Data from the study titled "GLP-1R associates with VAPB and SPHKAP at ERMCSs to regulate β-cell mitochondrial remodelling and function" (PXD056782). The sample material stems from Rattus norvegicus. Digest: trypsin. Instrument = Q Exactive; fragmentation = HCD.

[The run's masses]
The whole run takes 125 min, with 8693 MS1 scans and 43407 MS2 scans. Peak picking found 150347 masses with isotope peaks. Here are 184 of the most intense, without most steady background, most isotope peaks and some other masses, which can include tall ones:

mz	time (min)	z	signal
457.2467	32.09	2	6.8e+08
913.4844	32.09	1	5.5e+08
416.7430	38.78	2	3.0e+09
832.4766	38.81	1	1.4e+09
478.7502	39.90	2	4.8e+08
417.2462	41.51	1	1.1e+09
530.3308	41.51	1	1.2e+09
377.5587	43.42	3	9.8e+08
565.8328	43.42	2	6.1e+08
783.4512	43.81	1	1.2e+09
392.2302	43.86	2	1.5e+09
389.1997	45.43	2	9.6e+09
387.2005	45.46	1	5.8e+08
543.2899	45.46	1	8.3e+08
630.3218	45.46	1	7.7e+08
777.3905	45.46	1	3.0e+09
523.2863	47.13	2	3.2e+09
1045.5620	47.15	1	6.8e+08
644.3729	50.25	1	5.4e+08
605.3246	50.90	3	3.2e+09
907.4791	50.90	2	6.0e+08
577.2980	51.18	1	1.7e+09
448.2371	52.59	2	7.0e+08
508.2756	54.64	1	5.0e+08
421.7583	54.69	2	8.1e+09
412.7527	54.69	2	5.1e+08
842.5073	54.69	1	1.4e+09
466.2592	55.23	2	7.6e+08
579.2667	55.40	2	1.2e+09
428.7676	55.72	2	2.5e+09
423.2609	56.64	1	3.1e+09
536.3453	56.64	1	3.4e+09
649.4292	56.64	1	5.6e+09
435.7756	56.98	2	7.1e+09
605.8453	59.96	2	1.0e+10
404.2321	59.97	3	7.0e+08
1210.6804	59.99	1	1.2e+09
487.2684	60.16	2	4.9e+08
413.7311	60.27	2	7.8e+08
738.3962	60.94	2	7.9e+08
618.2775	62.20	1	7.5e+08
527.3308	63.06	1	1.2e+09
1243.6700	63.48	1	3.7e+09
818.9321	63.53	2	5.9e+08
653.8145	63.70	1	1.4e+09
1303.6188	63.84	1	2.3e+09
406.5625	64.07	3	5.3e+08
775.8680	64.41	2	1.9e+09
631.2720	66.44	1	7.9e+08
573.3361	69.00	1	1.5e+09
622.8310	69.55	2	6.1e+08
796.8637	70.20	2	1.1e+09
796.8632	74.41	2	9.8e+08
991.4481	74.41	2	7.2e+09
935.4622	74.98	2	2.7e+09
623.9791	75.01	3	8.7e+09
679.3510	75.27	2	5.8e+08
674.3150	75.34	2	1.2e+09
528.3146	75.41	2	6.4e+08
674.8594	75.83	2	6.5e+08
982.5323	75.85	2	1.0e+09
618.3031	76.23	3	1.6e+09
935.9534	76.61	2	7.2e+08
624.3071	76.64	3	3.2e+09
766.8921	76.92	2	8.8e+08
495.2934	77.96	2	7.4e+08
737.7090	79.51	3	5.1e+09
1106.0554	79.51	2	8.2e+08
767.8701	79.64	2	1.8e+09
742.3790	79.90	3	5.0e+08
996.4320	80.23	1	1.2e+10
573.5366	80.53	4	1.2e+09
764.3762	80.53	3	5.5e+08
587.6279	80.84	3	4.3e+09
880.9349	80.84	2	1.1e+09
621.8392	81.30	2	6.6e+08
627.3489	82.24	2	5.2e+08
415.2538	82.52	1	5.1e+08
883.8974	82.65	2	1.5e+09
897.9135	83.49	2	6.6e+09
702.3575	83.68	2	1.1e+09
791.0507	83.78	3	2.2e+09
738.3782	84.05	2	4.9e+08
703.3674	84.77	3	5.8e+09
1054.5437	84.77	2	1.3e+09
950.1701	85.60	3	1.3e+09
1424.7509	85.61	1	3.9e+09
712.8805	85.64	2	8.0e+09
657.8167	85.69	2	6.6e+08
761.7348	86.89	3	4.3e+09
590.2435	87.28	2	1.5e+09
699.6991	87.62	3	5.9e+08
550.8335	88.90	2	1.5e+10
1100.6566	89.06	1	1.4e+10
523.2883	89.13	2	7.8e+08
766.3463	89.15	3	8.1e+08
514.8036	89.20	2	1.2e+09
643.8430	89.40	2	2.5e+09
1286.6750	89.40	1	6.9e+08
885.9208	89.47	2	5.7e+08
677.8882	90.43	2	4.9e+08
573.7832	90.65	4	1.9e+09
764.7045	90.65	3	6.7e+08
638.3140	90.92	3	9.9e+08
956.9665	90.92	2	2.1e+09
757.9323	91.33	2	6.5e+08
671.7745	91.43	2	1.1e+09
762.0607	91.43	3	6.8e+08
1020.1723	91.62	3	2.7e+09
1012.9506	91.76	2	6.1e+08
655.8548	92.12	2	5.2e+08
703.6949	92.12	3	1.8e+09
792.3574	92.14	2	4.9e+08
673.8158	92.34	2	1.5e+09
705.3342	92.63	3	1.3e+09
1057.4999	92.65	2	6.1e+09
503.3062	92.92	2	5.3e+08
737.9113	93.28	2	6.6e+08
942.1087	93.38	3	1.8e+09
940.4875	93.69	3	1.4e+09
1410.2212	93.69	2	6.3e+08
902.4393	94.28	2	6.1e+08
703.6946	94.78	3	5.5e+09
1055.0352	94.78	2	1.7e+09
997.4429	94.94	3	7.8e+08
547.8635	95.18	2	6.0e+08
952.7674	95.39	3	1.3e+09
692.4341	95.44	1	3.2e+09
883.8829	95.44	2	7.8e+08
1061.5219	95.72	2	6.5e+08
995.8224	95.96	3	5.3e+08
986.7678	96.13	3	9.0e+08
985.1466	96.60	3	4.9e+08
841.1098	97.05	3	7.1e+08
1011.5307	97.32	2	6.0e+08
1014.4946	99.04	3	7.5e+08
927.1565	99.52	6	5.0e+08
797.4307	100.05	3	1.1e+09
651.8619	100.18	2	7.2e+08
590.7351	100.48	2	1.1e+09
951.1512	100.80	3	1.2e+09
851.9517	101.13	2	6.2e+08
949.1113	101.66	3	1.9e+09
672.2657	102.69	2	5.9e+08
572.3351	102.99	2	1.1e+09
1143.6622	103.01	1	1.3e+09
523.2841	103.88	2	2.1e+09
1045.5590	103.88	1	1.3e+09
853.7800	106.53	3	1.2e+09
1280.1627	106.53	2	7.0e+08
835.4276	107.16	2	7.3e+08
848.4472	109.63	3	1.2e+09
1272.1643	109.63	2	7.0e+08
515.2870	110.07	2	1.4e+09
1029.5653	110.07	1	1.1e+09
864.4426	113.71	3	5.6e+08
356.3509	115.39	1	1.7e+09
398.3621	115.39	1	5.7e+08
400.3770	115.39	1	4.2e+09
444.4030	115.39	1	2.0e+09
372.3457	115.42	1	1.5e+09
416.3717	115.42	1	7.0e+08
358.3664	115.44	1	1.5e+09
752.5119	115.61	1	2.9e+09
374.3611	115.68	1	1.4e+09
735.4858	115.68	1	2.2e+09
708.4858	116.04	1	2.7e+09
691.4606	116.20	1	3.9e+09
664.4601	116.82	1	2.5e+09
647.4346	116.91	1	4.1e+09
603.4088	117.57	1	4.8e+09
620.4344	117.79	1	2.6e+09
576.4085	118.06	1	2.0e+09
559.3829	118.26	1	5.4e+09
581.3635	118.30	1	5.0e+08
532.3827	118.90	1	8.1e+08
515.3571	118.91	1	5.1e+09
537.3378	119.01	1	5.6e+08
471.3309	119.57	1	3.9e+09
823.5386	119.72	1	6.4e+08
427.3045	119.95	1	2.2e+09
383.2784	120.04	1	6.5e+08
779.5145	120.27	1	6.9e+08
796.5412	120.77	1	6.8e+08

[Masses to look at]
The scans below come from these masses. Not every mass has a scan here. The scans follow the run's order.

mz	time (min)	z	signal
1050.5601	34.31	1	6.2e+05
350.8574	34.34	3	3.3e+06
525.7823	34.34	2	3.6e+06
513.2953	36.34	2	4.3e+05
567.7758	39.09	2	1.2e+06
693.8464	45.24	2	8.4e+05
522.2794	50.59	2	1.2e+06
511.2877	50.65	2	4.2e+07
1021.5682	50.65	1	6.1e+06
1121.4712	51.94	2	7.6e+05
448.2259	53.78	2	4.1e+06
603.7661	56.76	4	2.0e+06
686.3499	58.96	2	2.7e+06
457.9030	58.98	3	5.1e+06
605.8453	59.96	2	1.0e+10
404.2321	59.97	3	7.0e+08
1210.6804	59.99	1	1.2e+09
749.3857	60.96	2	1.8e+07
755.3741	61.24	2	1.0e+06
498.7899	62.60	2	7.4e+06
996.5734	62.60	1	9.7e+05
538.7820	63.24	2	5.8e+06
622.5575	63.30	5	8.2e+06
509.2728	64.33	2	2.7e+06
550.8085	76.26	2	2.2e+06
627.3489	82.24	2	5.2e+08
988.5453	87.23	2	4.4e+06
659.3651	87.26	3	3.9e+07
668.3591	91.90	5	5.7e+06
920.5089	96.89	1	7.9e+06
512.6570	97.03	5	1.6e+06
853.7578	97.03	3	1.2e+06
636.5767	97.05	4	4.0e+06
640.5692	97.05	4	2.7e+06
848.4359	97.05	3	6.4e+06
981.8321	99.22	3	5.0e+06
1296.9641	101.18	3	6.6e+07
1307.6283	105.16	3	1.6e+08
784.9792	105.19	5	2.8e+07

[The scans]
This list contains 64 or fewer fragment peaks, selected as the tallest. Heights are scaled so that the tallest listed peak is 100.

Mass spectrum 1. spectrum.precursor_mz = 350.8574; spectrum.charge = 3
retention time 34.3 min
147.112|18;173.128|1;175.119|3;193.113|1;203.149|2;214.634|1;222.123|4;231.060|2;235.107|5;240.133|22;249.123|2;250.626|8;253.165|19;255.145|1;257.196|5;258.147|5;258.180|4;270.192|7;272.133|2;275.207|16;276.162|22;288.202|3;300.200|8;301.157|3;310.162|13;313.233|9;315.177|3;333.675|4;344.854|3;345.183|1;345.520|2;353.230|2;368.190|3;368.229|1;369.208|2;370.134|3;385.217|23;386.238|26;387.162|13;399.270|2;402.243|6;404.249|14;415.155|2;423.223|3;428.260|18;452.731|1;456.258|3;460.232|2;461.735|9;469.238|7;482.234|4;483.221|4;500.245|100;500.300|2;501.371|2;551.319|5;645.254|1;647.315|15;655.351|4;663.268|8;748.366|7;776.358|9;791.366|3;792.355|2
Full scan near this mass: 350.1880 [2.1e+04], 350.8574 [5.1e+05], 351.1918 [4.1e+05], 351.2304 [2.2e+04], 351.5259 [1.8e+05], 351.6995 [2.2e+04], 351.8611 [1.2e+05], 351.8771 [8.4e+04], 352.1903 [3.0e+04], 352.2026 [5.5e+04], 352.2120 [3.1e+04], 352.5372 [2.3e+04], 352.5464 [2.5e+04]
Fragment matches: [(147.11, "y1"), (275.21, "y2"), (404.25, "y3"), (551.32, "y4"), (276.16, "y4^2"), (333.68, "y5^2"), (469.24, "y7^2"), (270.19, "b2"), (385.22, "b3"), (193.11, "b3^2"), (500.25, "b4"), (250.63, "b4^2"), (647.32, "b5"), (776.36, "b6"), (452.73, "b7^2"), (257.20, "y2-H2O"), (258.18, "y2-NH3"), (386.24, "y3-H2O"), (460.23, "y7-H2O^2"), (253.17, "b2-NH3"), (368.19, "b3-NH3"), (482.23, "b4-H2O"), (483.22, "b4-NH3"), (344.85, "parent-H2O^3"), (345.18, "parent-NH3^3"), (231.06, "internal DD"), (272.13, "internal RD"), (387.16, "internal RDD")]
Candidates, best first:
1. LRDDFEKK | confident, 99%

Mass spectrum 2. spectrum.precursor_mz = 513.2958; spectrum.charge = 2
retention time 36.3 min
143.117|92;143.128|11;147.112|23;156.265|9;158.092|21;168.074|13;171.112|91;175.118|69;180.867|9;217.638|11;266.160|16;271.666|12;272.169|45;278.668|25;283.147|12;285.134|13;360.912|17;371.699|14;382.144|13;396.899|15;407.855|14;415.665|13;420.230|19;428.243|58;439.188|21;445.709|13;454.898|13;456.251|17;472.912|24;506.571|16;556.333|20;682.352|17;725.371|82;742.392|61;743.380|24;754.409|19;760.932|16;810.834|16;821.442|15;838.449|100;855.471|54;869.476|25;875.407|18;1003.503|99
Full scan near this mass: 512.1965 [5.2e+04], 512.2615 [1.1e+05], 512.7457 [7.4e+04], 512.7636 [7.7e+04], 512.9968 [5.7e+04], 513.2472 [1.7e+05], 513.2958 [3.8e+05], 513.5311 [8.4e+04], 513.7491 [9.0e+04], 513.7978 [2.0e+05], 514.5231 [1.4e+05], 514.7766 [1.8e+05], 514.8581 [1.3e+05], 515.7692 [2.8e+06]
Fragment matches: [(175.12, "y1"), (272.17, "y2"), (556.33, "y4"), (278.67, "y4^2"), (742.39, "y6"), (371.70, "y6^2"), (855.47, "y7"), (428.24, "y7^2"), (171.11, "b2"), (754.41, "b7"), (158.09, "y1-NH3"), (725.37, "y6-NH3"), (838.45, "y7-NH3"), (143.12, "a2")]
Candidates, best first:
1. AVLGEQRPR | fairly confident, 95%

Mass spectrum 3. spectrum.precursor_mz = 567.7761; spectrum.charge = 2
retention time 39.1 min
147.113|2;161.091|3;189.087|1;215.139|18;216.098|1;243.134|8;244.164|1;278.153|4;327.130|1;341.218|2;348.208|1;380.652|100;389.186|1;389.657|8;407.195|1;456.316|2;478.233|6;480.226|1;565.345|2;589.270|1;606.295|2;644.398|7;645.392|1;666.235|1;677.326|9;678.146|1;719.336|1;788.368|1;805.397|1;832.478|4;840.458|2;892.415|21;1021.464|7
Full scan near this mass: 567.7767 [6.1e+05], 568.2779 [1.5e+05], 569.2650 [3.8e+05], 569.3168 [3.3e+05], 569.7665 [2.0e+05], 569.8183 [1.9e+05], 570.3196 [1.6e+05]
Fragment matches: [(147.11, "y1"), (278.15, "y2"), (407.20, "y3"), (478.23, "y4"), (606.30, "y5"), (677.33, "y6"), (805.40, "y7"), (892.42, "y8"), (1021.46, "y9"), (243.13, "b2"), (389.19, "y3-H2O"), (589.27, "y5-NH3"), (788.37, "y7-NH3"), (215.14, "a2")]
Candidates, best first:
1. IESQAQAEMK | confident, 99%

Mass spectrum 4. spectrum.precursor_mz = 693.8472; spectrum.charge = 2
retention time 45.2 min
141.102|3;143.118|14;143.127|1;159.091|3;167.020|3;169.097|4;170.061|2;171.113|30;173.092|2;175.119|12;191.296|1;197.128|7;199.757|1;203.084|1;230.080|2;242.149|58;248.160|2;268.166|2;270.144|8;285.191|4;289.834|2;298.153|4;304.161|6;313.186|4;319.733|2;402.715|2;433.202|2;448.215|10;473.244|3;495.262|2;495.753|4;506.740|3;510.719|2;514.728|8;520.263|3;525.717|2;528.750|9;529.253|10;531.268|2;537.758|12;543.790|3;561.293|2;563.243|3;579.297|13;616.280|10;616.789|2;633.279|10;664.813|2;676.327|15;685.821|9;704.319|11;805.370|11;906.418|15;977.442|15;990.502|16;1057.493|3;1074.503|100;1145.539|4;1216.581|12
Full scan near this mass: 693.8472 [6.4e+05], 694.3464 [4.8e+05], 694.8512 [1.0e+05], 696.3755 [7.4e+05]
Fragment matches: [(175.12, "y1"), (304.16, "y2"), (433.20, "y3"), (633.28, "y5"), (704.32, "y6"), (805.37, "y7"), (906.42, "y8"), (977.44, "y9"), (1074.50, "y10"), (537.76, "y10^2"), (1145.54, "y11"), (1216.58, "y12"), (171.11, "b2"), (242.15, "b3"), (313.19, "b4"), (528.75, "y10-H2O^2"), (143.12, "a2"), (285.19, "a4"), (141.10, "internal AP-CO"), (169.10, "internal AP"), (173.09, "internal AT"), (270.14, "internal PAT"), (529.25, "y10-H2O^2 iso1")]
Candidates, best first:
1. AVAAPATTAAEEER | confident, 99%

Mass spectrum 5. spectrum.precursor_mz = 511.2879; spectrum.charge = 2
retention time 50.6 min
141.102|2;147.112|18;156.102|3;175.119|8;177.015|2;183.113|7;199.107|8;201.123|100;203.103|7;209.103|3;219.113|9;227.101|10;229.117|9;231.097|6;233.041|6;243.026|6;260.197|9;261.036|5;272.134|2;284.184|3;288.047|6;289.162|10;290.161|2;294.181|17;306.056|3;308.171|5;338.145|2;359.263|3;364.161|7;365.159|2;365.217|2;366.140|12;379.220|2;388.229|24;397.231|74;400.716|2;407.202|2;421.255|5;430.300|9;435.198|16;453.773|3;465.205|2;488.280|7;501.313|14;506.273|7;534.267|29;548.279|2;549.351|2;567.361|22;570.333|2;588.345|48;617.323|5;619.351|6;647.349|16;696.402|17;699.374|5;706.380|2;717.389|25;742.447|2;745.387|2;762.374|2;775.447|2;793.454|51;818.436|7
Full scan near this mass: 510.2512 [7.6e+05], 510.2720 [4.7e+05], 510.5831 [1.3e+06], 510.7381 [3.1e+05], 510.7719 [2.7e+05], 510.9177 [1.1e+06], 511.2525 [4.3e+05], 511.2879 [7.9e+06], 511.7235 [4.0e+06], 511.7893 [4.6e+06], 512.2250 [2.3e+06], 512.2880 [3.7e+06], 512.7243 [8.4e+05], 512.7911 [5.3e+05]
Fragment matches: [(147.11, "y1"), (260.20, "y2"), (359.26, "y3"), (430.30, "y4"), (567.36, "y5"), (284.18, "y5^2"), (696.40, "y6"), (793.45, "y7"), (397.23, "y7^2"), (453.77, "y8^2"), (229.12, "b2"), (762.37, "b7"), (775.45, "y7-H2O"), (388.23, "y7-H2O^2"), (201.12, "a2"), (199.11, "internal PE-CO"), (209.10, "internal HA"), (227.10, "internal PE"), (308.17, "internal HAV"), (338.15, "internal EHA"), (364.16, "internal PEH"), (421.26, "internal HAVL"), (435.20, "internal PEHA"), (534.27, "internal PEHAV"), (647.35, "internal PEHAVL")]
Candidates, best first:
1. DLPEHAVLK | confident, 99%

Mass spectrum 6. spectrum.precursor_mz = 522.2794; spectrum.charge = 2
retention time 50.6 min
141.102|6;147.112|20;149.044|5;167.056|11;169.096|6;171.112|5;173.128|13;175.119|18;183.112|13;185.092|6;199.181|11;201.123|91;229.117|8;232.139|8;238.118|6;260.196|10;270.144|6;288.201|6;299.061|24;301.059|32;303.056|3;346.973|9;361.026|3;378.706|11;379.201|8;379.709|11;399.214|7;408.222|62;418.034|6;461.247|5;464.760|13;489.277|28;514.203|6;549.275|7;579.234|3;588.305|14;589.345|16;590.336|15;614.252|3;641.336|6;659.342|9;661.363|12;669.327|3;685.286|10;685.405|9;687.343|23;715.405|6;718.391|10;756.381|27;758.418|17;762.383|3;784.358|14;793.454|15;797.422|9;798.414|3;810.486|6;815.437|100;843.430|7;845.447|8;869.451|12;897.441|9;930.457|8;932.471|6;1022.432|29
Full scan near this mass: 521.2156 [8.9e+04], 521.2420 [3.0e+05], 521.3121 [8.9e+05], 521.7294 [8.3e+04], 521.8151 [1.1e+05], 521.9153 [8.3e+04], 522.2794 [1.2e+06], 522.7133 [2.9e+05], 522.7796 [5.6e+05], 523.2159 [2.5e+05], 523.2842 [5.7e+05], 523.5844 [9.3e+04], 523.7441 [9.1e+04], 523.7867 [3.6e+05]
Relative to scan 5, this peptide measures about 21.98 Da heavier. Shared peaks include that scan's b2, y1 and y2. Shifted by that mass, divided by the ion's charge: that scan's b7 to 784.36, y6 to 718.39, y7 to 815.44, y7^2 to 408.22, y8^2 to 464.76.
Fragment matches: [(147.11, "y1"), (260.20, "y2"), (718.39, "y6"), (815.44, "y7"), (408.22, "y7^2"), (464.76, "y8^2"), (229.12, "b2"), (614.25, "b5"), (685.29, "b6"), (784.36, "b7"), (897.44, "b8"), (797.42, "y7-H2O"), (798.41, "y7-NH3"), (399.21, "y7-H2O^2"), (201.12, "a2"), (869.45, "a8"), (171.11, "internal AV"), (669.33, "internal PE(+21.98)HAVL")]
Candidates, best first:
1. DLPEHAVLK with a sodium ion in place of a proton (+21.982 Da) (unlocalised) | fairly confident, 90%

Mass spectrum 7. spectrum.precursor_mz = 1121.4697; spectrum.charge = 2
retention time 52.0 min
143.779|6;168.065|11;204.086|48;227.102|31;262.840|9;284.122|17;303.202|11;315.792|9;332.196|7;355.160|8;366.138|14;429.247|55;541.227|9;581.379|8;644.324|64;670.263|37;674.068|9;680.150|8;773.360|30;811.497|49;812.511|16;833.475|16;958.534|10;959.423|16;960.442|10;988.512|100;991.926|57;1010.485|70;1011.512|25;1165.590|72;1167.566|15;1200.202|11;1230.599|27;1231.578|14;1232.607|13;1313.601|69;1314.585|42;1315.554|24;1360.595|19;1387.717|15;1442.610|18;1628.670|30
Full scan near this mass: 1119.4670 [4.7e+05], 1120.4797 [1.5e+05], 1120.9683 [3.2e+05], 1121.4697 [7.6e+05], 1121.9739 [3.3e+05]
Fragment matches: [(303.20, "y3"), (644.32, "y6"), (773.36, "y7"), (959.42, "y9"), (1313.60, "y13"), (1442.61, "y14"), (1628.67, "y16"), (991.93, "y20^2"), (670.26, "b7"), (284.12, "internal PEG"), (355.16, "internal PEGA")]
Candidates, best first:
1. EEPEGAGEEPEGAGEEPEDGVK with an M+1 precursor | fairly confident, 90%

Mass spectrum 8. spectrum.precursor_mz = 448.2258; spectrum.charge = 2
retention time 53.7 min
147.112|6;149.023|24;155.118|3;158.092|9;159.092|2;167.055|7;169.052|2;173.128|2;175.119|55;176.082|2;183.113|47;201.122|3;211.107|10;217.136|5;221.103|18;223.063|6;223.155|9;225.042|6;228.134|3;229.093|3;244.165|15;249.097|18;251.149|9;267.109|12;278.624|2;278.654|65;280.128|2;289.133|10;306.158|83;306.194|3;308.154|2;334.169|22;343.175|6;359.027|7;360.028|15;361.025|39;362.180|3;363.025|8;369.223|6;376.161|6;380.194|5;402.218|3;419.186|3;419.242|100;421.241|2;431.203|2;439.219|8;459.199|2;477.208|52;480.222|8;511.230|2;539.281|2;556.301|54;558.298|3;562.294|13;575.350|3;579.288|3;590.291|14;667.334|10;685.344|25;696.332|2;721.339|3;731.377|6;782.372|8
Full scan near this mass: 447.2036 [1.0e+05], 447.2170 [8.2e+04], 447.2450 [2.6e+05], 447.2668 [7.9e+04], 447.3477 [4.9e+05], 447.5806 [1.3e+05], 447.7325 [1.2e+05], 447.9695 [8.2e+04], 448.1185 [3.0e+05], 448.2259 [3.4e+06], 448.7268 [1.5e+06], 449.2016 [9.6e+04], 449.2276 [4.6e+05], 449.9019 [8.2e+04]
Fragment matches: [(175.12, "y1"), (306.16, "y2"), (419.24, "y3"), (556.30, "y4"), (278.65, "y4^2"), (685.34, "y5"), (343.18, "y5^2"), (211.11, "b2"), (477.21, "b4"), (590.29, "b5"), (721.34, "b6"), (158.09, "y1-NH3"), (289.13, "y2-NH3"), (402.22, "y3-NH3"), (667.33, "y5-H2O"), (334.17, "y5-H2O^2"), (459.20, "b4-H2O"), (183.11, "a2"), (562.29, "a5"), (439.22, "parent-H2O^2"), (223.16, "internal HI-CO"), (249.10, "internal EH-H2O"), (251.15, "internal HI"), (267.11, "internal EH"), (362.18, "internal EHI-H2O"), (380.19, "internal EHI"), (511.23, "internal EHIM")]
Candidates, best first:
1. (-17.03)-QVEHIMR | confident, 99%

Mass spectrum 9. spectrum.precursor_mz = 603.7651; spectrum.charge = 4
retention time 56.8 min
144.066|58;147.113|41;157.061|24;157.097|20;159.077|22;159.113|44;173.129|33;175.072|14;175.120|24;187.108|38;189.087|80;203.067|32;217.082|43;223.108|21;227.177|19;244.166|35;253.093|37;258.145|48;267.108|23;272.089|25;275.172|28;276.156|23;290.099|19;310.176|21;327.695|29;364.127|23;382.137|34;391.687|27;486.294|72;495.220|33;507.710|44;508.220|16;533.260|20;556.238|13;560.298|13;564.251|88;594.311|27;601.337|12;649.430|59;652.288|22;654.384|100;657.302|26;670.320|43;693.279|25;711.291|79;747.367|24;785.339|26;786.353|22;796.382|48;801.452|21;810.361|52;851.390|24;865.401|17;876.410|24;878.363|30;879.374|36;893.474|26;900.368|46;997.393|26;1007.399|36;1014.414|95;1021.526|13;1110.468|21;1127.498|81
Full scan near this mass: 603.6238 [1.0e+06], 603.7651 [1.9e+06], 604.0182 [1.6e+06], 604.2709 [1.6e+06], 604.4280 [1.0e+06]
Fragment matches: [(147.11, "y1"), (275.17, "y2"), (533.26, "y4"), (670.32, "y5"), (785.34, "y6"), (900.37, "y7"), (1014.41, "y8"), (507.71, "y8^2"), (1127.50, "y9"), (564.25, "y9^2"), (657.30, "y11^2"), (851.39, "y15^2"), (217.08, "b2"), (711.29, "b6"), (810.36, "b7"), (258.15, "y2-NH3"), (997.39, "y8-NH3"), (1110.47, "y9-NH3"), (693.28, "b6-H2O"), (879.37, "b8-H2O"), (189.09, "a2"), (157.06, "internal SS-H2O"), (159.11, "internal VS-CO"), (175.07, "internal SS"), (187.11, "internal VS"), (203.07, "internal SD"), (253.09, "internal HD"), (267.11, "internal EH"), (272.09, "internal SSD-H2O"), (290.10, "internal SSD"), (364.13, "internal EHD-H2O"), (382.14, "internal EHD"), (495.22, "internal IEHD")]
Candidates, best first:
1. DTIEHDVSSDSVLNDDHEEQK | confident, 99%

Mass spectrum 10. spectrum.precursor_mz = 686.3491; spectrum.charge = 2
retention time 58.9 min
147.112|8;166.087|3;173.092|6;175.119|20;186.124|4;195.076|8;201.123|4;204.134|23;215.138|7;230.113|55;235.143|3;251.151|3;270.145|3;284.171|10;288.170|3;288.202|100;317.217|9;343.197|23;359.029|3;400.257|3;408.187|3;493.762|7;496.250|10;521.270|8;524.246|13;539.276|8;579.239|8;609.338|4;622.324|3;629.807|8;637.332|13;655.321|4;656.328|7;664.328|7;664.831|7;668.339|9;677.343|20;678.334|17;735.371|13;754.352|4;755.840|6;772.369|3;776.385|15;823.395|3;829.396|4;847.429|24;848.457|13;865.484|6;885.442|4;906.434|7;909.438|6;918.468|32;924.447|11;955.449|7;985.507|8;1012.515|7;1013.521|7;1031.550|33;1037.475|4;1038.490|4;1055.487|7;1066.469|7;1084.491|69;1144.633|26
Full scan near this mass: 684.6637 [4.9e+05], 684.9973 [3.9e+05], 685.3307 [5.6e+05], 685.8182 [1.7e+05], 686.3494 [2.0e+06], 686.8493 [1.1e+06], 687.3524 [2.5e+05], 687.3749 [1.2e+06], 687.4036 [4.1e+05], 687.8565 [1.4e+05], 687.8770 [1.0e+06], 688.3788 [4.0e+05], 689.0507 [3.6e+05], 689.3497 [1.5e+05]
Fragment matches: [(147.11, "y1"), (204.13, "y2"), (317.22, "y3"), (664.33, "y6"), (735.37, "y7"), (848.46, "y8"), (985.51, "y9"), (629.81, "y12^2"), (201.12, "b2"), (524.25, "b5"), (637.33, "b6"), (823.40, "b8"), (924.45, "b9"), (1055.49, "b10"), (186.12, "y2-H2O"), (906.43, "b9-H2O"), (1037.48, "b10-H2O"), (496.25, "a5"), (609.34, "a6"), (677.34, "parent-H2O^2")]
Candidates, best first:
1. ISDAHLADTMIGK | confident, 99%

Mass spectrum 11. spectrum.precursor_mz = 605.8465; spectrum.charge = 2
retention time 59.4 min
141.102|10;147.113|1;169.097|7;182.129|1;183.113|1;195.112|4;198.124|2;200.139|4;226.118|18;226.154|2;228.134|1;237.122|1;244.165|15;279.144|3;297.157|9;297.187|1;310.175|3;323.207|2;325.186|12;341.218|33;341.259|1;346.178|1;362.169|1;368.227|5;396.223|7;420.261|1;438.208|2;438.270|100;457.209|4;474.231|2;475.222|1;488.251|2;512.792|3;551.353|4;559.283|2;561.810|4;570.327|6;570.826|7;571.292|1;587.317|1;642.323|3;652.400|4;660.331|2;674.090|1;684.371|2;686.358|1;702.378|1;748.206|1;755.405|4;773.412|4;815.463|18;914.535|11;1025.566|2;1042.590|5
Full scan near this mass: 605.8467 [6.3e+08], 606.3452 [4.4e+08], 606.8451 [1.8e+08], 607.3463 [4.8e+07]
Fragment matches: [(147.11, "y1"), (244.17, "y2"), (341.22, "y3"), (438.27, "y4"), (551.35, "y5"), (652.40, "y6"), (815.46, "y7"), (914.54, "y8"), (1042.59, "y9"), (570.33, "y10^2"), (169.10, "b2"), (297.16, "b3"), (396.22, "b4"), (559.28, "b5"), (660.33, "b6"), (773.41, "b7"), (226.15, "y2-H2O"), (323.21, "y3-H2O"), (420.26, "y4-H2O"), (1025.57, "y9-NH3"), (512.79, "y9-H2O^2"), (561.81, "y10-NH3^2"), (279.14, "b3-H2O"), (642.32, "b6-H2O"), (755.41, "b7-H2O"), (141.10, "a2"), (368.23, "a4"), (195.11, "internal PP"), (198.12, "internal PQ-CO"), (200.14, "internal QV-CO"), (226.12, "internal PQ"), (228.13, "internal QV"), (325.19, "internal PQV"), (488.25, "internal PQVY"), (702.38, "internal PQVYTI"), (570.83, "y10^2 iso1")]
Candidates, best first:
1. APQVYTIPPPK | confident, 99%

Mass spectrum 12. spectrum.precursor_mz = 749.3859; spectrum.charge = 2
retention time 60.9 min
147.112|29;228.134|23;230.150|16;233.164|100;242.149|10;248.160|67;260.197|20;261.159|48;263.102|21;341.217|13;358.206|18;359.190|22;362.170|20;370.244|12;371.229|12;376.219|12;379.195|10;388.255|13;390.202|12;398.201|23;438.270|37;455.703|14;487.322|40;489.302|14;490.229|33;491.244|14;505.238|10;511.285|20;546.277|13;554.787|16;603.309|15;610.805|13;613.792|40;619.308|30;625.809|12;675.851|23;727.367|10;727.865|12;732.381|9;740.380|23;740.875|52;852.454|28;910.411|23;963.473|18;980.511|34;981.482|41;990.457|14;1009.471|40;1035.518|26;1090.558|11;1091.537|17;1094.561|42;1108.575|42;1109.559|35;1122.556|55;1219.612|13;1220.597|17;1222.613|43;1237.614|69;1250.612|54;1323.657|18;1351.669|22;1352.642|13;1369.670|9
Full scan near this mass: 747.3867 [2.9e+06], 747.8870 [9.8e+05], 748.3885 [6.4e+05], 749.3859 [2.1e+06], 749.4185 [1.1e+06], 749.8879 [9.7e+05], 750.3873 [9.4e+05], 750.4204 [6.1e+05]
Fragment matches: [(147.11, "y1"), (248.16, "y2"), (852.45, "y7"), (980.51, "y8"), (1108.58, "y9"), (554.79, "y9^2"), (1237.61, "y10"), (619.31, "y10^2"), (675.85, "y11^2"), (261.16, "b2"), (390.20, "b3"), (1250.61, "b10"), (625.81, "b10^2"), (1351.67, "b11"), (230.15, "y2-H2O"), (359.19, "y3-H2O"), (963.47, "y8-NH3"), (1090.56, "y9-H2O"), (1091.54, "y9-NH3"), (546.28, "y9-NH3^2"), (1219.61, "y10-H2O"), (1220.60, "y10-NH3"), (610.81, "y10-NH3^2"), (990.46, "b8-H2O"), (233.16, "a2"), (1222.61, "a10"), (1323.66, "a11"), (740.38, "parent-H2O^2"), (740.88, "parent-NH3^2")]
Candidates, best first:
1. FLEQQSKM(+15.99)LETK | confident, 99%

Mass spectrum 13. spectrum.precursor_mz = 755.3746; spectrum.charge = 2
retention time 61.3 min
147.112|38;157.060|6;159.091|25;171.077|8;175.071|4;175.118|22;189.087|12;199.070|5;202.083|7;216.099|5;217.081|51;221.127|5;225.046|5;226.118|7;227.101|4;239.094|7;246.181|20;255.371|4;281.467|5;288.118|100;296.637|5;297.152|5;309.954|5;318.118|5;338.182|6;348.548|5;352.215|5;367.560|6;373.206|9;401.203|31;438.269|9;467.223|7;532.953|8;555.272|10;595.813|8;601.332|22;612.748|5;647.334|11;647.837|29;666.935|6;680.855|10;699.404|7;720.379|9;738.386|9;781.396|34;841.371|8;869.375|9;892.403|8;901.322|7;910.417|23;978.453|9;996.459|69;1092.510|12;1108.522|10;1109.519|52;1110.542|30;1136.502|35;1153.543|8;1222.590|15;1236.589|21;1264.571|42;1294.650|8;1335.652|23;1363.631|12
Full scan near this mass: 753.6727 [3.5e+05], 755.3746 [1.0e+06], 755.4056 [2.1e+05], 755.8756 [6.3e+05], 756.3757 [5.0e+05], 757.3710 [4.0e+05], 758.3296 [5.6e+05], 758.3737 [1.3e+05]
Fragment matches: [(147.11, "y1"), (246.18, "y2"), (996.46, "y9"), (555.27, "y10^2"), (647.33, "y12^2"), (217.08, "b2"), (288.12, "b3"), (401.20, "b4"), (910.42, "b9"), (1136.50, "b11"), (1264.57, "b12"), (1363.63, "b13"), (978.45, "y9-H2O"), (1092.51, "y10-NH3"), (199.07, "b2-H2O"), (892.40, "b9-H2O"), (189.09, "a2"), (373.21, "a4"), (227.10, "internal PE")]
Candidates, best first:
1. SEALLSESAPEQVK with a sodium ion in place of a proton (+21.982 Da); the site is not settled | fairly confident, 90%

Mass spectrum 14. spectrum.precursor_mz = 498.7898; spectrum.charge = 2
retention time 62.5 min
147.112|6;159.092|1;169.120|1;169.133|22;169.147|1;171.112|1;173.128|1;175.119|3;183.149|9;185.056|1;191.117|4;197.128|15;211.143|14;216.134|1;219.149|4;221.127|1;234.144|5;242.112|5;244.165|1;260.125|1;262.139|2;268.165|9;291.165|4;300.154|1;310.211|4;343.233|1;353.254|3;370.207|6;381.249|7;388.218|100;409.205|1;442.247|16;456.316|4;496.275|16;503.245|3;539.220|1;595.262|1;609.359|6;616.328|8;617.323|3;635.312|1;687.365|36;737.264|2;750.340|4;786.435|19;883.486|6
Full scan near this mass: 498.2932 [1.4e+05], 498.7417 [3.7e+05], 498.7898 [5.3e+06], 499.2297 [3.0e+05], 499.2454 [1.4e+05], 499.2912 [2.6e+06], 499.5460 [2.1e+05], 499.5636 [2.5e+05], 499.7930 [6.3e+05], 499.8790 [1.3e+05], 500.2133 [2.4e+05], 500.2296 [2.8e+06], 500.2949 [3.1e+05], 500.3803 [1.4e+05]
Fragment matches: [(147.11, "y1"), (234.14, "y2"), (291.17, "y3"), (388.22, "y4"), (503.25, "y5"), (616.33, "y6"), (687.37, "y7"), (786.44, "y8"), (883.49, "y9"), (442.25, "y9^2"), (211.14, "b2"), (310.21, "b3"), (381.25, "b4"), (609.36, "b6"), (216.13, "y2-H2O"), (370.21, "y4-H2O"), (300.15, "y6-NH3^2"), (183.15, "a2"), (353.25, "a4"), (169.13, "internal PV-CO"), (171.11, "internal VA"), (197.13, "internal PV"), (242.11, "internal PGS"), (268.17, "internal PVA"), (496.28, "internal PVALD")]
Candidates, best first:
1. LPVALDPGSK | confident, 99%

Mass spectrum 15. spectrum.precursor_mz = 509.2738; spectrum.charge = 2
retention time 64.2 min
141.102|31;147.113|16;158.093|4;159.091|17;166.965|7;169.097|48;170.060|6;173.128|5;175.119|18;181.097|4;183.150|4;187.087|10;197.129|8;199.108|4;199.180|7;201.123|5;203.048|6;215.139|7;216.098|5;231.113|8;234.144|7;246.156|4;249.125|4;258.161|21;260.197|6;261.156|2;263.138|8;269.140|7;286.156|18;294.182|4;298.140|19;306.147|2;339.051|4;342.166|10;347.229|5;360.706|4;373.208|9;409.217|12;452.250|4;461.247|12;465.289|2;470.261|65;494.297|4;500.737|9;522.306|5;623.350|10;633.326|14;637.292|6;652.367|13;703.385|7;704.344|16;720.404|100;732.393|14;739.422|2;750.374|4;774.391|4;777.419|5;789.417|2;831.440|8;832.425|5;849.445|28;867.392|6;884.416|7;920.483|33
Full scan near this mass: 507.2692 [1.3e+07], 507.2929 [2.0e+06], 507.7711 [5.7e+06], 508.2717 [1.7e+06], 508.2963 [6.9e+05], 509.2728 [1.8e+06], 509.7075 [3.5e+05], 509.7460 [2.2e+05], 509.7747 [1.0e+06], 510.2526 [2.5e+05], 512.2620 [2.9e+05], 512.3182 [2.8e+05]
Fragment matches: [(175.12, "y1"), (409.22, "y3"), (522.31, "y4"), (623.35, "y5"), (720.40, "y6"), (360.71, "y6^2"), (849.45, "y7"), (920.48, "y8"), (169.10, "b2"), (298.14, "b3"), (158.09, "y1-NH3"), (831.44, "y7-H2O"), (832.43, "y7-NH3"), (141.10, "a2"), (173.13, "internal LS-CO"), (181.10, "internal PT-H2O"), (197.13, "internal TL-H2O"), (199.11, "internal PT"), (201.12, "internal LS"), (215.14, "internal TL")]
Candidates, best first:
1. PAEPTLSFR | confident, 99%

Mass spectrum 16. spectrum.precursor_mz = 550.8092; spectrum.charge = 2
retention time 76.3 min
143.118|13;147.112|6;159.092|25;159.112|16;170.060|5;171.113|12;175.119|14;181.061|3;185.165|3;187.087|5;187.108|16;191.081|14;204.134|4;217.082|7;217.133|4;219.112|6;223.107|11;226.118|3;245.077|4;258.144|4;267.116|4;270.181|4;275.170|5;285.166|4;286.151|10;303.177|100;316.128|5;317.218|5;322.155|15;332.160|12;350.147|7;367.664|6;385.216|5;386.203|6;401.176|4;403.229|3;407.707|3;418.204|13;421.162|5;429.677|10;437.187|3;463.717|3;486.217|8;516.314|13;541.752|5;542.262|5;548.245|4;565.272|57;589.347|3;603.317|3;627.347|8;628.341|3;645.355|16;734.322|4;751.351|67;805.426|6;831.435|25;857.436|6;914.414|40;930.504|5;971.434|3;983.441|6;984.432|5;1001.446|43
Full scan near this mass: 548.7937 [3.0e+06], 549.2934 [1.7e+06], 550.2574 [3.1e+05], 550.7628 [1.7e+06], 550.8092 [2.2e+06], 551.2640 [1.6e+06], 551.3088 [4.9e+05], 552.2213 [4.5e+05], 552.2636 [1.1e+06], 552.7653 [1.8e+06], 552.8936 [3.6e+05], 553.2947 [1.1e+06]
Fragment matches: [(147.11, "y1"), (275.17, "y2"), (403.23, "y3"), (516.31, "y4"), (645.36, "y5"), (831.44, "y6"), (930.50, "y7"), (171.11, "b2"), (270.18, "b3"), (258.14, "y2-NH3"), (385.22, "y3-H2O"), (386.20, "y3-NH3"), (627.35, "y5-H2O"), (407.71, "y6-NH3^2"), (143.12, "a2"), (159.09, "W immonium")]
Candidates, best first:
1. GLVWELQQK | confident, 99%

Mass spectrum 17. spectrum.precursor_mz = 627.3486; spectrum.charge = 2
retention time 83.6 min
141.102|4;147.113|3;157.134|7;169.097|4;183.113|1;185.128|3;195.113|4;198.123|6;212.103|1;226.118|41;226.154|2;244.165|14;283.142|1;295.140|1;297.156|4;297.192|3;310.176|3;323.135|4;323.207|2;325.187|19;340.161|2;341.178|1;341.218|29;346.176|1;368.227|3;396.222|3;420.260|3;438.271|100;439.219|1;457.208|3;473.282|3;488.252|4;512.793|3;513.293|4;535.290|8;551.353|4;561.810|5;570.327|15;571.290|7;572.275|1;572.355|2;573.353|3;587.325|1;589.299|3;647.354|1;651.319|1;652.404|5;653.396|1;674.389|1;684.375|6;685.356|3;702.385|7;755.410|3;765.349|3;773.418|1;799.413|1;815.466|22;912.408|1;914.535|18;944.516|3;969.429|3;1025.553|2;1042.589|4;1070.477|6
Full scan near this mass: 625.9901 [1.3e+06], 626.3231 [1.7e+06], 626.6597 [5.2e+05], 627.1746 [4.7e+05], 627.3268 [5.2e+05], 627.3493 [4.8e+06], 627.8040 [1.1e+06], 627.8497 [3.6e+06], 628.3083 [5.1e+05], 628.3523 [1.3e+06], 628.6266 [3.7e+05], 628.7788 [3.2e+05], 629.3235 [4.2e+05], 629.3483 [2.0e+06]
Relative to scan 11, the neutral mass is about 43.00 Da heavier. The peaks in common include that scan's y3, y4, y5, y6, y7, y8, y9 and y10^2. Shifted by that mass: that scan's b2 to 212.10, b3 to 340.16.
Fragment matches: [(147.11, "y1"), (244.17, "y2"), (341.22, "y3"), (438.27, "y4"), (551.35, "y5"), (652.40, "y6"), (815.47, "y7"), (914.54, "y8"), (1042.59, "y9"), (570.33, "y10^2"), (212.10, "b2"), (340.16, "b3"), (226.15, "y2-H2O"), (323.21, "y3-H2O"), (420.26, "y4-H2O"), (512.79, "y9-H2O^2"), (561.81, "y10-NH3^2"), (323.14, "b3-NH3"), (195.11, "internal PP"), (198.12, "internal PQ-CO"), (226.12, "internal PQ"), (325.19, "internal PQV"), (488.25, "internal PQVY"), (589.30, "internal PQVYT"), (702.39, "internal PQVYTI"), (513.29, "y9-H2O^2 iso1")]
Candidates, best first:
1. (+43.01)-APQVYTIPPPK | fairly confident, 85%

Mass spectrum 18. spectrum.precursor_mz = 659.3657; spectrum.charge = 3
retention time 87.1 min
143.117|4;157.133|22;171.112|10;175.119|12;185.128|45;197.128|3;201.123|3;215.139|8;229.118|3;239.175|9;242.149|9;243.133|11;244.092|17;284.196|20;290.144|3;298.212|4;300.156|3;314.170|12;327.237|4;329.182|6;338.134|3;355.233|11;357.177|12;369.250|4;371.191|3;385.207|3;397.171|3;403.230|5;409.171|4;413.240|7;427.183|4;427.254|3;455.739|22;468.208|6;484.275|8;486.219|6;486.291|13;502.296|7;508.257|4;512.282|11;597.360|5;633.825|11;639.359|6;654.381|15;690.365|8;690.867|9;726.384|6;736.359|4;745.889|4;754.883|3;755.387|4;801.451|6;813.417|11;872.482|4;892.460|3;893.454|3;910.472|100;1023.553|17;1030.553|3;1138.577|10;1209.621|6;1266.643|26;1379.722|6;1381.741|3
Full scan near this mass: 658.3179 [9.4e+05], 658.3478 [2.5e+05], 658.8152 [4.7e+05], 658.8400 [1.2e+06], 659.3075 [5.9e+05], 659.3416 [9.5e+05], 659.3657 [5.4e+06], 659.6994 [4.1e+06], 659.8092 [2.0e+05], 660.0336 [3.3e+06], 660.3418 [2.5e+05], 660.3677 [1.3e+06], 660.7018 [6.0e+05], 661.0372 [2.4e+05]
Fragment matches: [(175.12, "y1"), (290.14, "y2"), (403.23, "y3"), (502.30, "y4"), (639.36, "y5"), (726.38, "y6"), (813.42, "y7"), (910.47, "y8"), (455.74, "y8^2"), (1023.55, "y9"), (512.28, "y9^2"), (1138.58, "y10"), (1209.62, "y11"), (1266.64, "y12"), (633.83, "y12^2"), (1379.72, "y13"), (690.37, "y13^2"), (754.88, "y14^2"), (185.13, "b2"), (284.20, "b3"), (355.23, "b4"), (597.36, "b6"), (892.46, "y8-H2O"), (893.45, "y8-NH3"), (745.89, "y14-H2O^2"), (157.13, "a2"), (327.24, "a4"), (143.12, "internal AV-CO"), (171.11, "internal AV"), (201.12, "internal DL-CO"), (215.14, "internal LE-CO"), (229.12, "internal DL"), (242.15, "internal AVA"), (243.13, "internal LE"), (244.09, "internal GAD"), (300.16, "internal EIG"), (314.17, "internal ALE"), (357.18, "internal IGAD"), (371.19, "internal EIGA"), (385.21, "internal LPSS"), (413.24, "internal VALE"), (427.25, "internal ALEI"), (690.87, "y13^2 iso1"), (755.39, "y14^2 iso1")]
Candidates, best first:
1. IAVALEIGADLPSSHVIDR | confident, 99%

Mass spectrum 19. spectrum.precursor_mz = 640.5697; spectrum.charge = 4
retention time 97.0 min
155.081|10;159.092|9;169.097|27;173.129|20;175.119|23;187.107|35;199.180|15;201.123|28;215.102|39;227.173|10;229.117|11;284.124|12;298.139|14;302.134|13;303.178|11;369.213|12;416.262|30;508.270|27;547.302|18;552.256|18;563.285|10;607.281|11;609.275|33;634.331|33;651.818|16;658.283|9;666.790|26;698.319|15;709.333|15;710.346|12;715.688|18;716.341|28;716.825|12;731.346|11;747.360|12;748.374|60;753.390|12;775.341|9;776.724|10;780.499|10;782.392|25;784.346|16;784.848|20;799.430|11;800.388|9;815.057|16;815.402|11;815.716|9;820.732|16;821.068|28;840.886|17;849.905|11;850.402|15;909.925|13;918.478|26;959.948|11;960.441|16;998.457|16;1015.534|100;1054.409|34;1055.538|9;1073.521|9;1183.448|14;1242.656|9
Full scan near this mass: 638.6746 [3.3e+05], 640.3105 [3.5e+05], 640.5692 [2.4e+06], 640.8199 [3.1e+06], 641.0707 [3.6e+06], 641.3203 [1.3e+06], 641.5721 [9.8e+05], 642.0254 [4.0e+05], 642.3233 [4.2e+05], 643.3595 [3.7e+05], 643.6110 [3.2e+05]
Fragment matches: [(175.12, "y1"), (303.18, "y2"), (416.26, "y3"), (547.30, "y4"), (634.33, "y5"), (748.37, "y6"), (918.48, "y8"), (1015.53, "y9"), (508.27, "y9^2"), (1242.66, "y11"), (698.32, "y12^2"), (784.35, "y14^2"), (840.89, "y15^2"), (959.95, "y17^2"), (715.69, "y19^3"), (753.39, "y20^3"), (782.39, "y21^3"), (820.73, "y22^3"), (215.10, "b2"), (302.13, "b3"), (849.91, "b16^2"), (731.35, "y6-NH3"), (775.34, "y14-H2O^2"), (284.12, "b3-H2O"), (998.46, "b19-NH3^2"), (187.11, "a2"), (155.08, "internal PG"), (173.13, "internal SI-CO"), (199.18, "internal IL-CO"), (201.12, "internal SI"), (227.17, "internal IL"), (784.85, "y14^2 iso1"), (821.07, "y22^3 iso1"), (850.40, "b16^2 iso1"), (960.44, "y17^2 iso1")]
Candidates, best first:
1. VDSILLTHIGDDNLPGINSMLQR, carrying a calcium ion in place of two protons (+37.947 Da) at an undetermined site | fairly confident, 90%

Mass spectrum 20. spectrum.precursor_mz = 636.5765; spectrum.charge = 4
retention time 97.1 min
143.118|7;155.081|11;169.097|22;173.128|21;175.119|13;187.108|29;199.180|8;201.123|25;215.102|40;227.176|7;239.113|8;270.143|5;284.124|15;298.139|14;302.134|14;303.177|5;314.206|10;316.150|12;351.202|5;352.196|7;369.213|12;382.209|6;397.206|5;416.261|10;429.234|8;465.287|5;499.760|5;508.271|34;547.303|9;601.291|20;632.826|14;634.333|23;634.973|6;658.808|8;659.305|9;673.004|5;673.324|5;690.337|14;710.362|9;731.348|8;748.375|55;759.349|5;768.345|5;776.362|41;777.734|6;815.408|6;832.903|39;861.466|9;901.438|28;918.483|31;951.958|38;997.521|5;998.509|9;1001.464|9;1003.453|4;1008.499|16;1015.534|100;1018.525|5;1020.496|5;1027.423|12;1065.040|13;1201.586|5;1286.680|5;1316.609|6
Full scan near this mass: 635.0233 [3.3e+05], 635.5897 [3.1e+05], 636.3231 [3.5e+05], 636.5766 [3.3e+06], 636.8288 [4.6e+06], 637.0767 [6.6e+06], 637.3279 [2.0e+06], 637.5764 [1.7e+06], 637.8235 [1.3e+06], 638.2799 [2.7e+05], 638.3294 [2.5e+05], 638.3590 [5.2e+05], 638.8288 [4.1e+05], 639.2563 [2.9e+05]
Against scan 19, the neutral mass is about 15.97 Da lighter. Recurring here: that scan's y2, y3, y4, y5, y6, y8, y9 and y9^2. Shifted by that mass, divided by the ion's charge: that scan's y12^2 to 690.34, y14^2 to 776.36, y15^2 to 832.90, y17^2 to 951.96, y19^3 to 710.36.
Fragment matches: [(175.12, "y1"), (303.18, "y2"), (416.26, "y3"), (547.30, "y4"), (634.33, "y5"), (748.38, "y6"), (861.47, "y7"), (918.48, "y8"), (1015.53, "y9"), (508.27, "y9^2"), (690.34, "y12^2"), (776.36, "y14^2"), (832.90, "y15^2"), (901.44, "y16^2"), (601.29, "y16^3"), (951.96, "y17^2"), (634.97, "y17^3"), (1008.50, "y18^2"), (1065.04, "y19^2"), (710.36, "y19^3"), (815.41, "y22^3"), (215.10, "b2"), (302.13, "b3"), (731.35, "y6-NH3"), (997.52, "y9-H2O"), (998.51, "y9-NH3"), (499.76, "y9-NH3^2"), (284.12, "b3-H2O"), (397.21, "b4-H2O"), (187.11, "a2"), (155.08, "internal PG"), (173.13, "internal SI-CO"), (199.18, "internal IL-CO"), (201.12, "internal SI"), (227.18, "internal IL"), (239.11, "internal TH"), (298.14, "internal DSI-H2O"), (314.21, "internal SIL"), (316.15, "internal DSI"), (352.20, "internal LTH"), (382.21, "internal NLPG"), (429.23, "internal DSIL")]
Candidates, best first:
1. VDSILLTHIGDDNLPGINSMLQR and a sodium ion in place of a proton (+21.982 Da), position not fixed by the fragments | fairly confident, 90%

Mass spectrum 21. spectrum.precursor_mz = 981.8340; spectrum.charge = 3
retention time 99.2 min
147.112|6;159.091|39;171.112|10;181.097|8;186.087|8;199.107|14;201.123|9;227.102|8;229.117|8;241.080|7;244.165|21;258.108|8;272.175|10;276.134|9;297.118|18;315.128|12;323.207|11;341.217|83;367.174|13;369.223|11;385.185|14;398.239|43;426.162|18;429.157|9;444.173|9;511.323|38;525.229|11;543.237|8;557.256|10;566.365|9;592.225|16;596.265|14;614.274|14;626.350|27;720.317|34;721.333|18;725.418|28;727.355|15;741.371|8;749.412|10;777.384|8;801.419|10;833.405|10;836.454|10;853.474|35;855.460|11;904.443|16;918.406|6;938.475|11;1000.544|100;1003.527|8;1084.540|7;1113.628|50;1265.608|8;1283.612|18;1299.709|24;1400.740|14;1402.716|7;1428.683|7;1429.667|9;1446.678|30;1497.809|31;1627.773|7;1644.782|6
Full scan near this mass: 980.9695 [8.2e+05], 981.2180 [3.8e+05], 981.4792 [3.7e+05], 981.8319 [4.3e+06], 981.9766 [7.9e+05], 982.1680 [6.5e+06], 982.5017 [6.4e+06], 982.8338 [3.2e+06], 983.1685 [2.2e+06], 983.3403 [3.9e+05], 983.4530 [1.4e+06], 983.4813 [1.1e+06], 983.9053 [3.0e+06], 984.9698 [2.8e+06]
Fragment matches: [(147.11, "y1"), (244.17, "y2"), (341.22, "y3"), (171.11, "y3^2"), (398.24, "y4"), (511.32, "y5"), (626.35, "y6"), (725.42, "y7"), (853.47, "y8"), (1000.54, "y9"), (1113.63, "y10"), (1299.71, "y11"), (1400.74, "y12"), (1497.81, "y13"), (749.41, "y13^2"), (315.13, "b3"), (444.17, "b4"), (543.24, "b5"), (614.27, "b6"), (727.36, "b7"), (855.46, "b8"), (1283.61, "b12"), (1446.68, "b13"), (1644.78, "b15"), (323.21, "y3-H2O"), (836.45, "y8-NH3"), (297.12, "b3-H2O"), (426.16, "b4-H2O"), (525.23, "b5-H2O"), (596.27, "b6-H2O"), (1265.61, "b12-H2O"), (181.10, "internal PT-H2O"), (186.09, "internal GQ"), (199.11, "internal PT"), (201.12, "internal EV-CO"), (229.12, "internal EV"), (258.11, "internal QE"), (276.13, "internal FQ"), (367.17, "internal PTW-H2O"), (385.19, "internal PTW"), (429.16, "internal PDSE"), (592.23, "internal PDSEY"), (159.09, "W immonium")]
Candidates, best first:
1. EGQEVALKPDSEYPTWLFQVDLGPPK | confident, 99%

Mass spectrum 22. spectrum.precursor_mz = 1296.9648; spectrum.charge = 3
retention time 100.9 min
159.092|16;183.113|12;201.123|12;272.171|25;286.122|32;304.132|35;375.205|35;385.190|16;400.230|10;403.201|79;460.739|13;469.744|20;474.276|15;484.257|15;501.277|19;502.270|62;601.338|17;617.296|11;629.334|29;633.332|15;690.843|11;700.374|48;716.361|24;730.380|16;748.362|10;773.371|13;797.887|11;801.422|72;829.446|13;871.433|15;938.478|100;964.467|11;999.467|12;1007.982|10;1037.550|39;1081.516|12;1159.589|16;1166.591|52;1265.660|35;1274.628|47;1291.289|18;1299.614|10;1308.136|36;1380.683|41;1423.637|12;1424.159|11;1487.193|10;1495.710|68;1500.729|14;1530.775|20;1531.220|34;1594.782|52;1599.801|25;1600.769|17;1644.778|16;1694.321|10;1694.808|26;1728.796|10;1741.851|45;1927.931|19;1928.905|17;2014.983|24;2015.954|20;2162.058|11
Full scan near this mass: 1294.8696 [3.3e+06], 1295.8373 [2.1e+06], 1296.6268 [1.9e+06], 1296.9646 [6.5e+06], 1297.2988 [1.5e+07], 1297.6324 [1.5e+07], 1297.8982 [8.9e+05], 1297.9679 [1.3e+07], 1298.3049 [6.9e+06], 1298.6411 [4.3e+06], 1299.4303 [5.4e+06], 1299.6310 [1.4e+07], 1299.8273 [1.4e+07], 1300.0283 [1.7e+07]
Fragment matches: [(272.17, "y2"), (400.23, "y3"), (501.28, "y4"), (629.33, "y5"), (700.37, "y6"), (801.42, "y7"), (938.48, "y8"), (469.74, "y8^2"), (1037.55, "y9"), (1166.59, "y10"), (1265.66, "y11"), (633.33, "y11^2"), (1380.68, "y12"), (690.84, "y12^2"), (1495.71, "y13"), (748.36, "y13^2"), (1594.78, "y14"), (797.89, "y14^2"), (1741.85, "y15"), (871.43, "y15^2"), (1927.93, "y16"), (964.47, "y16^2"), (2014.98, "y17"), (1007.98, "y17^2"), (2162.06, "y18"), (1081.52, "y18^2"), (1308.14, "y22^2"), (1487.19, "y25^2"), (1644.78, "y28^2"), (1694.32, "y29^2"), (201.12, "b2"), (304.13, "b3"), (403.20, "b4"), (502.27, "b5"), (601.34, "b6"), (716.36, "b7"), (829.45, "b8"), (1159.59, "b11"), (1274.63, "b12"), (1500.73, "b14"), (1599.80, "b15"), (1694.81, "b30^2"), (460.74, "y8-H2O^2"), (999.47, "y17-NH3^2"), (1299.61, "y22-NH3^2"), (183.11, "b2-H2O"), (286.12, "b3-H2O"), (385.19, "b4-H2O"), (484.26, "b5-H2O"), (375.21, "a4"), (474.28, "a5"), (1291.29, "parent-NH3^3"), (159.09, "W immonium")]
Candidates, best first:
1. VTCVVVDISKDDPEVQFSWFVDDVEVHTAQTQPR | confident, 99%

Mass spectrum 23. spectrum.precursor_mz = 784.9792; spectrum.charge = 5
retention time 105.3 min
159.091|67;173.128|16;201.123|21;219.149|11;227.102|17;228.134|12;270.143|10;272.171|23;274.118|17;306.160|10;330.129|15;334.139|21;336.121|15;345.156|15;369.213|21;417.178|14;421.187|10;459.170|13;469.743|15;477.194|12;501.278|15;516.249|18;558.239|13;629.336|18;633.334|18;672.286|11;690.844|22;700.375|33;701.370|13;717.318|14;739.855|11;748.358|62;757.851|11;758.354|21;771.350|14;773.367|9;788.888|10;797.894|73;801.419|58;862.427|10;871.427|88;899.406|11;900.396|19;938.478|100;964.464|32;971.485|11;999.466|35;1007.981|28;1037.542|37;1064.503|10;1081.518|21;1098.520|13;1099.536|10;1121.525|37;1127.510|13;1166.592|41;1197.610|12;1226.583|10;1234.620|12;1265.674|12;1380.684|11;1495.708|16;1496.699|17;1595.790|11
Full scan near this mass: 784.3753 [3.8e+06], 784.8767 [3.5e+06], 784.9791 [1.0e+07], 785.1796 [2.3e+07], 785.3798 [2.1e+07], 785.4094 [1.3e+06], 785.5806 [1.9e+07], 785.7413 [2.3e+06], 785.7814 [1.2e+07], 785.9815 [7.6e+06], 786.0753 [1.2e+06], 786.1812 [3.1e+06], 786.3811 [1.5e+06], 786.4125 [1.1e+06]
Compared with scan 22, the neutral mass is about 31.99 Da heavier. Shared peaks include that scan's y12, y12^2, y13, y14^2, y15^2, y16^2, y17^2 and y18^2. Moved by the same mass: scan 22's b3 to 336.12, b6 to 633.33, b7 to 748.36.
Fragment matches: [(272.17, "y2"), (501.28, "y4"), (629.34, "y5"), (700.38, "y6"), (801.42, "y7"), (938.48, "y8"), (469.74, "y8^2"), (1037.54, "y9"), (1166.59, "y10"), (1380.68, "y12"), (690.84, "y12^2"), (1495.71, "y13"), (797.89, "y14^2"), (871.43, "y15^2"), (964.46, "y16^2"), (1007.98, "y17^2"), (1081.52, "y18^2"), (201.12, "b2"), (336.12, "b3"), (633.33, "b6"), (748.36, "b7"), (788.89, "y14-H2O^2"), (862.43, "y15-H2O^2"), (999.47, "y17-NH3^2"), (417.18, "b4-H2O"), (516.25, "b5-H2O"), (757.85, "b14-H2O^2"), (758.35, "b14-NH3^2"), (173.13, "a2"), (227.10, "internal PE"), (228.13, "internal VQ"), (274.12, "internal SW"), (330.13, "internal VDD"), (421.19, "internal FSW"), (459.17, "internal DDVE"), (477.19, "internal FVDD"), (159.09, "W immonium"), (1496.70, "y13 iso1")]
Candidates, best first:
1. VTC(+31.99)VVVDISKDDPEVQFSWFVDDVEVHTAQTQPR | fairly confident, 85%

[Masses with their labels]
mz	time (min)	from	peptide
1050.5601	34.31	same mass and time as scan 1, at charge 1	LRDDFEKK
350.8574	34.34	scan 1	LRDDFEKK
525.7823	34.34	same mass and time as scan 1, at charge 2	LRDDFEKK
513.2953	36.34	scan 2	AVLGEQRPR
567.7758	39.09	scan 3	IESQAQAEMK
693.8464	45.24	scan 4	AVAAPATTAAEEER
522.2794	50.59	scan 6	DLPEHAVLK with a sodium ion in place of a proton (+21.982 Da) (unlocalised)
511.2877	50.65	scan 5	DLPEHAVLK
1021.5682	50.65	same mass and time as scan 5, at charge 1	DLPEHAVLK
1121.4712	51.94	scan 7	EEPEGAGEEPEGAGEEPEDGVK with an M+1 precursor
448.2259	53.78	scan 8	(-17.03)-QVEHIMR
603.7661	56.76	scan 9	DTIEHDVSSDSVLNDDHEEQK
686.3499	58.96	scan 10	ISDAHLADTMIGK
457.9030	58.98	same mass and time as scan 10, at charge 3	ISDAHLADTMIGK
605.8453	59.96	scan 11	APQVYTIPPPK
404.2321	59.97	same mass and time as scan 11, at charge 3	APQVYTIPPPK
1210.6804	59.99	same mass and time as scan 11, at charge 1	APQVYTIPPPK
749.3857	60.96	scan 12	FLEQQSKM(+15.99)LETK
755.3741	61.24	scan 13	SEALLSESAPEQVK with a sodium ion in place of a proton (+21.982 Da); the site is not settled
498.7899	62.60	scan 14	LPVALDPGSK
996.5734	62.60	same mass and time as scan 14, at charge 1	LPVALDPGSK
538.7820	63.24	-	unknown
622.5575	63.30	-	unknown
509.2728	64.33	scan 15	PAEPTLSFR
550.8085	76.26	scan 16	GLVWELQQK
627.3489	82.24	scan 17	(+43.01)-APQVYTIPPPK
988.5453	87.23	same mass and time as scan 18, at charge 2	IAVALEIGADLPSSHVIDR
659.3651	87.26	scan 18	IAVALEIGADLPSSHVIDR
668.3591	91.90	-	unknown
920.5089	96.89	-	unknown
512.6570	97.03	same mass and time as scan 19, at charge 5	VDSILLTHIGDDNLPGINSMLQR + a calcium ion in place of two protons (+37.947 Da) (site open)
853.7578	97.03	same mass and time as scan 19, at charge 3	VDSILLTHIGDDNLPGINSMLQR plus a calcium ion in place of two protons (+37.947 Da), site not determined
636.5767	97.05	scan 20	VDSILLTHIGDDNLPGINSMLQR with a sodium ion in place of a proton (+21.982 Da) (unlocalised)
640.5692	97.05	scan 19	VDSILLTHIGDDNLPGINSMLQR plus a calcium ion in place of two protons (+37.947 Da), site not determined
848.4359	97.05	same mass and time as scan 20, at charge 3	VDSILLTHIGDDNLPGINSMLQR with a sodium ion in place of a proton (+21.982 Da) (unlocalised)
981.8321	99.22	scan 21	EGQEVALKPDSEYPTWLFQVDLGPPK
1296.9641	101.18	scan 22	VTCVVVDISKDDPEVQFSWFVDDVEVHTAQTQPR
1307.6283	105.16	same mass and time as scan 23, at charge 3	VTC(+31.99)VVVDISKDDPEVQFSWFVDDVEVHTAQTQPR
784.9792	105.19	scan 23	VTC(+31.99)VVVDISKDDPEVQFSWFVDDVEVHTAQTQPR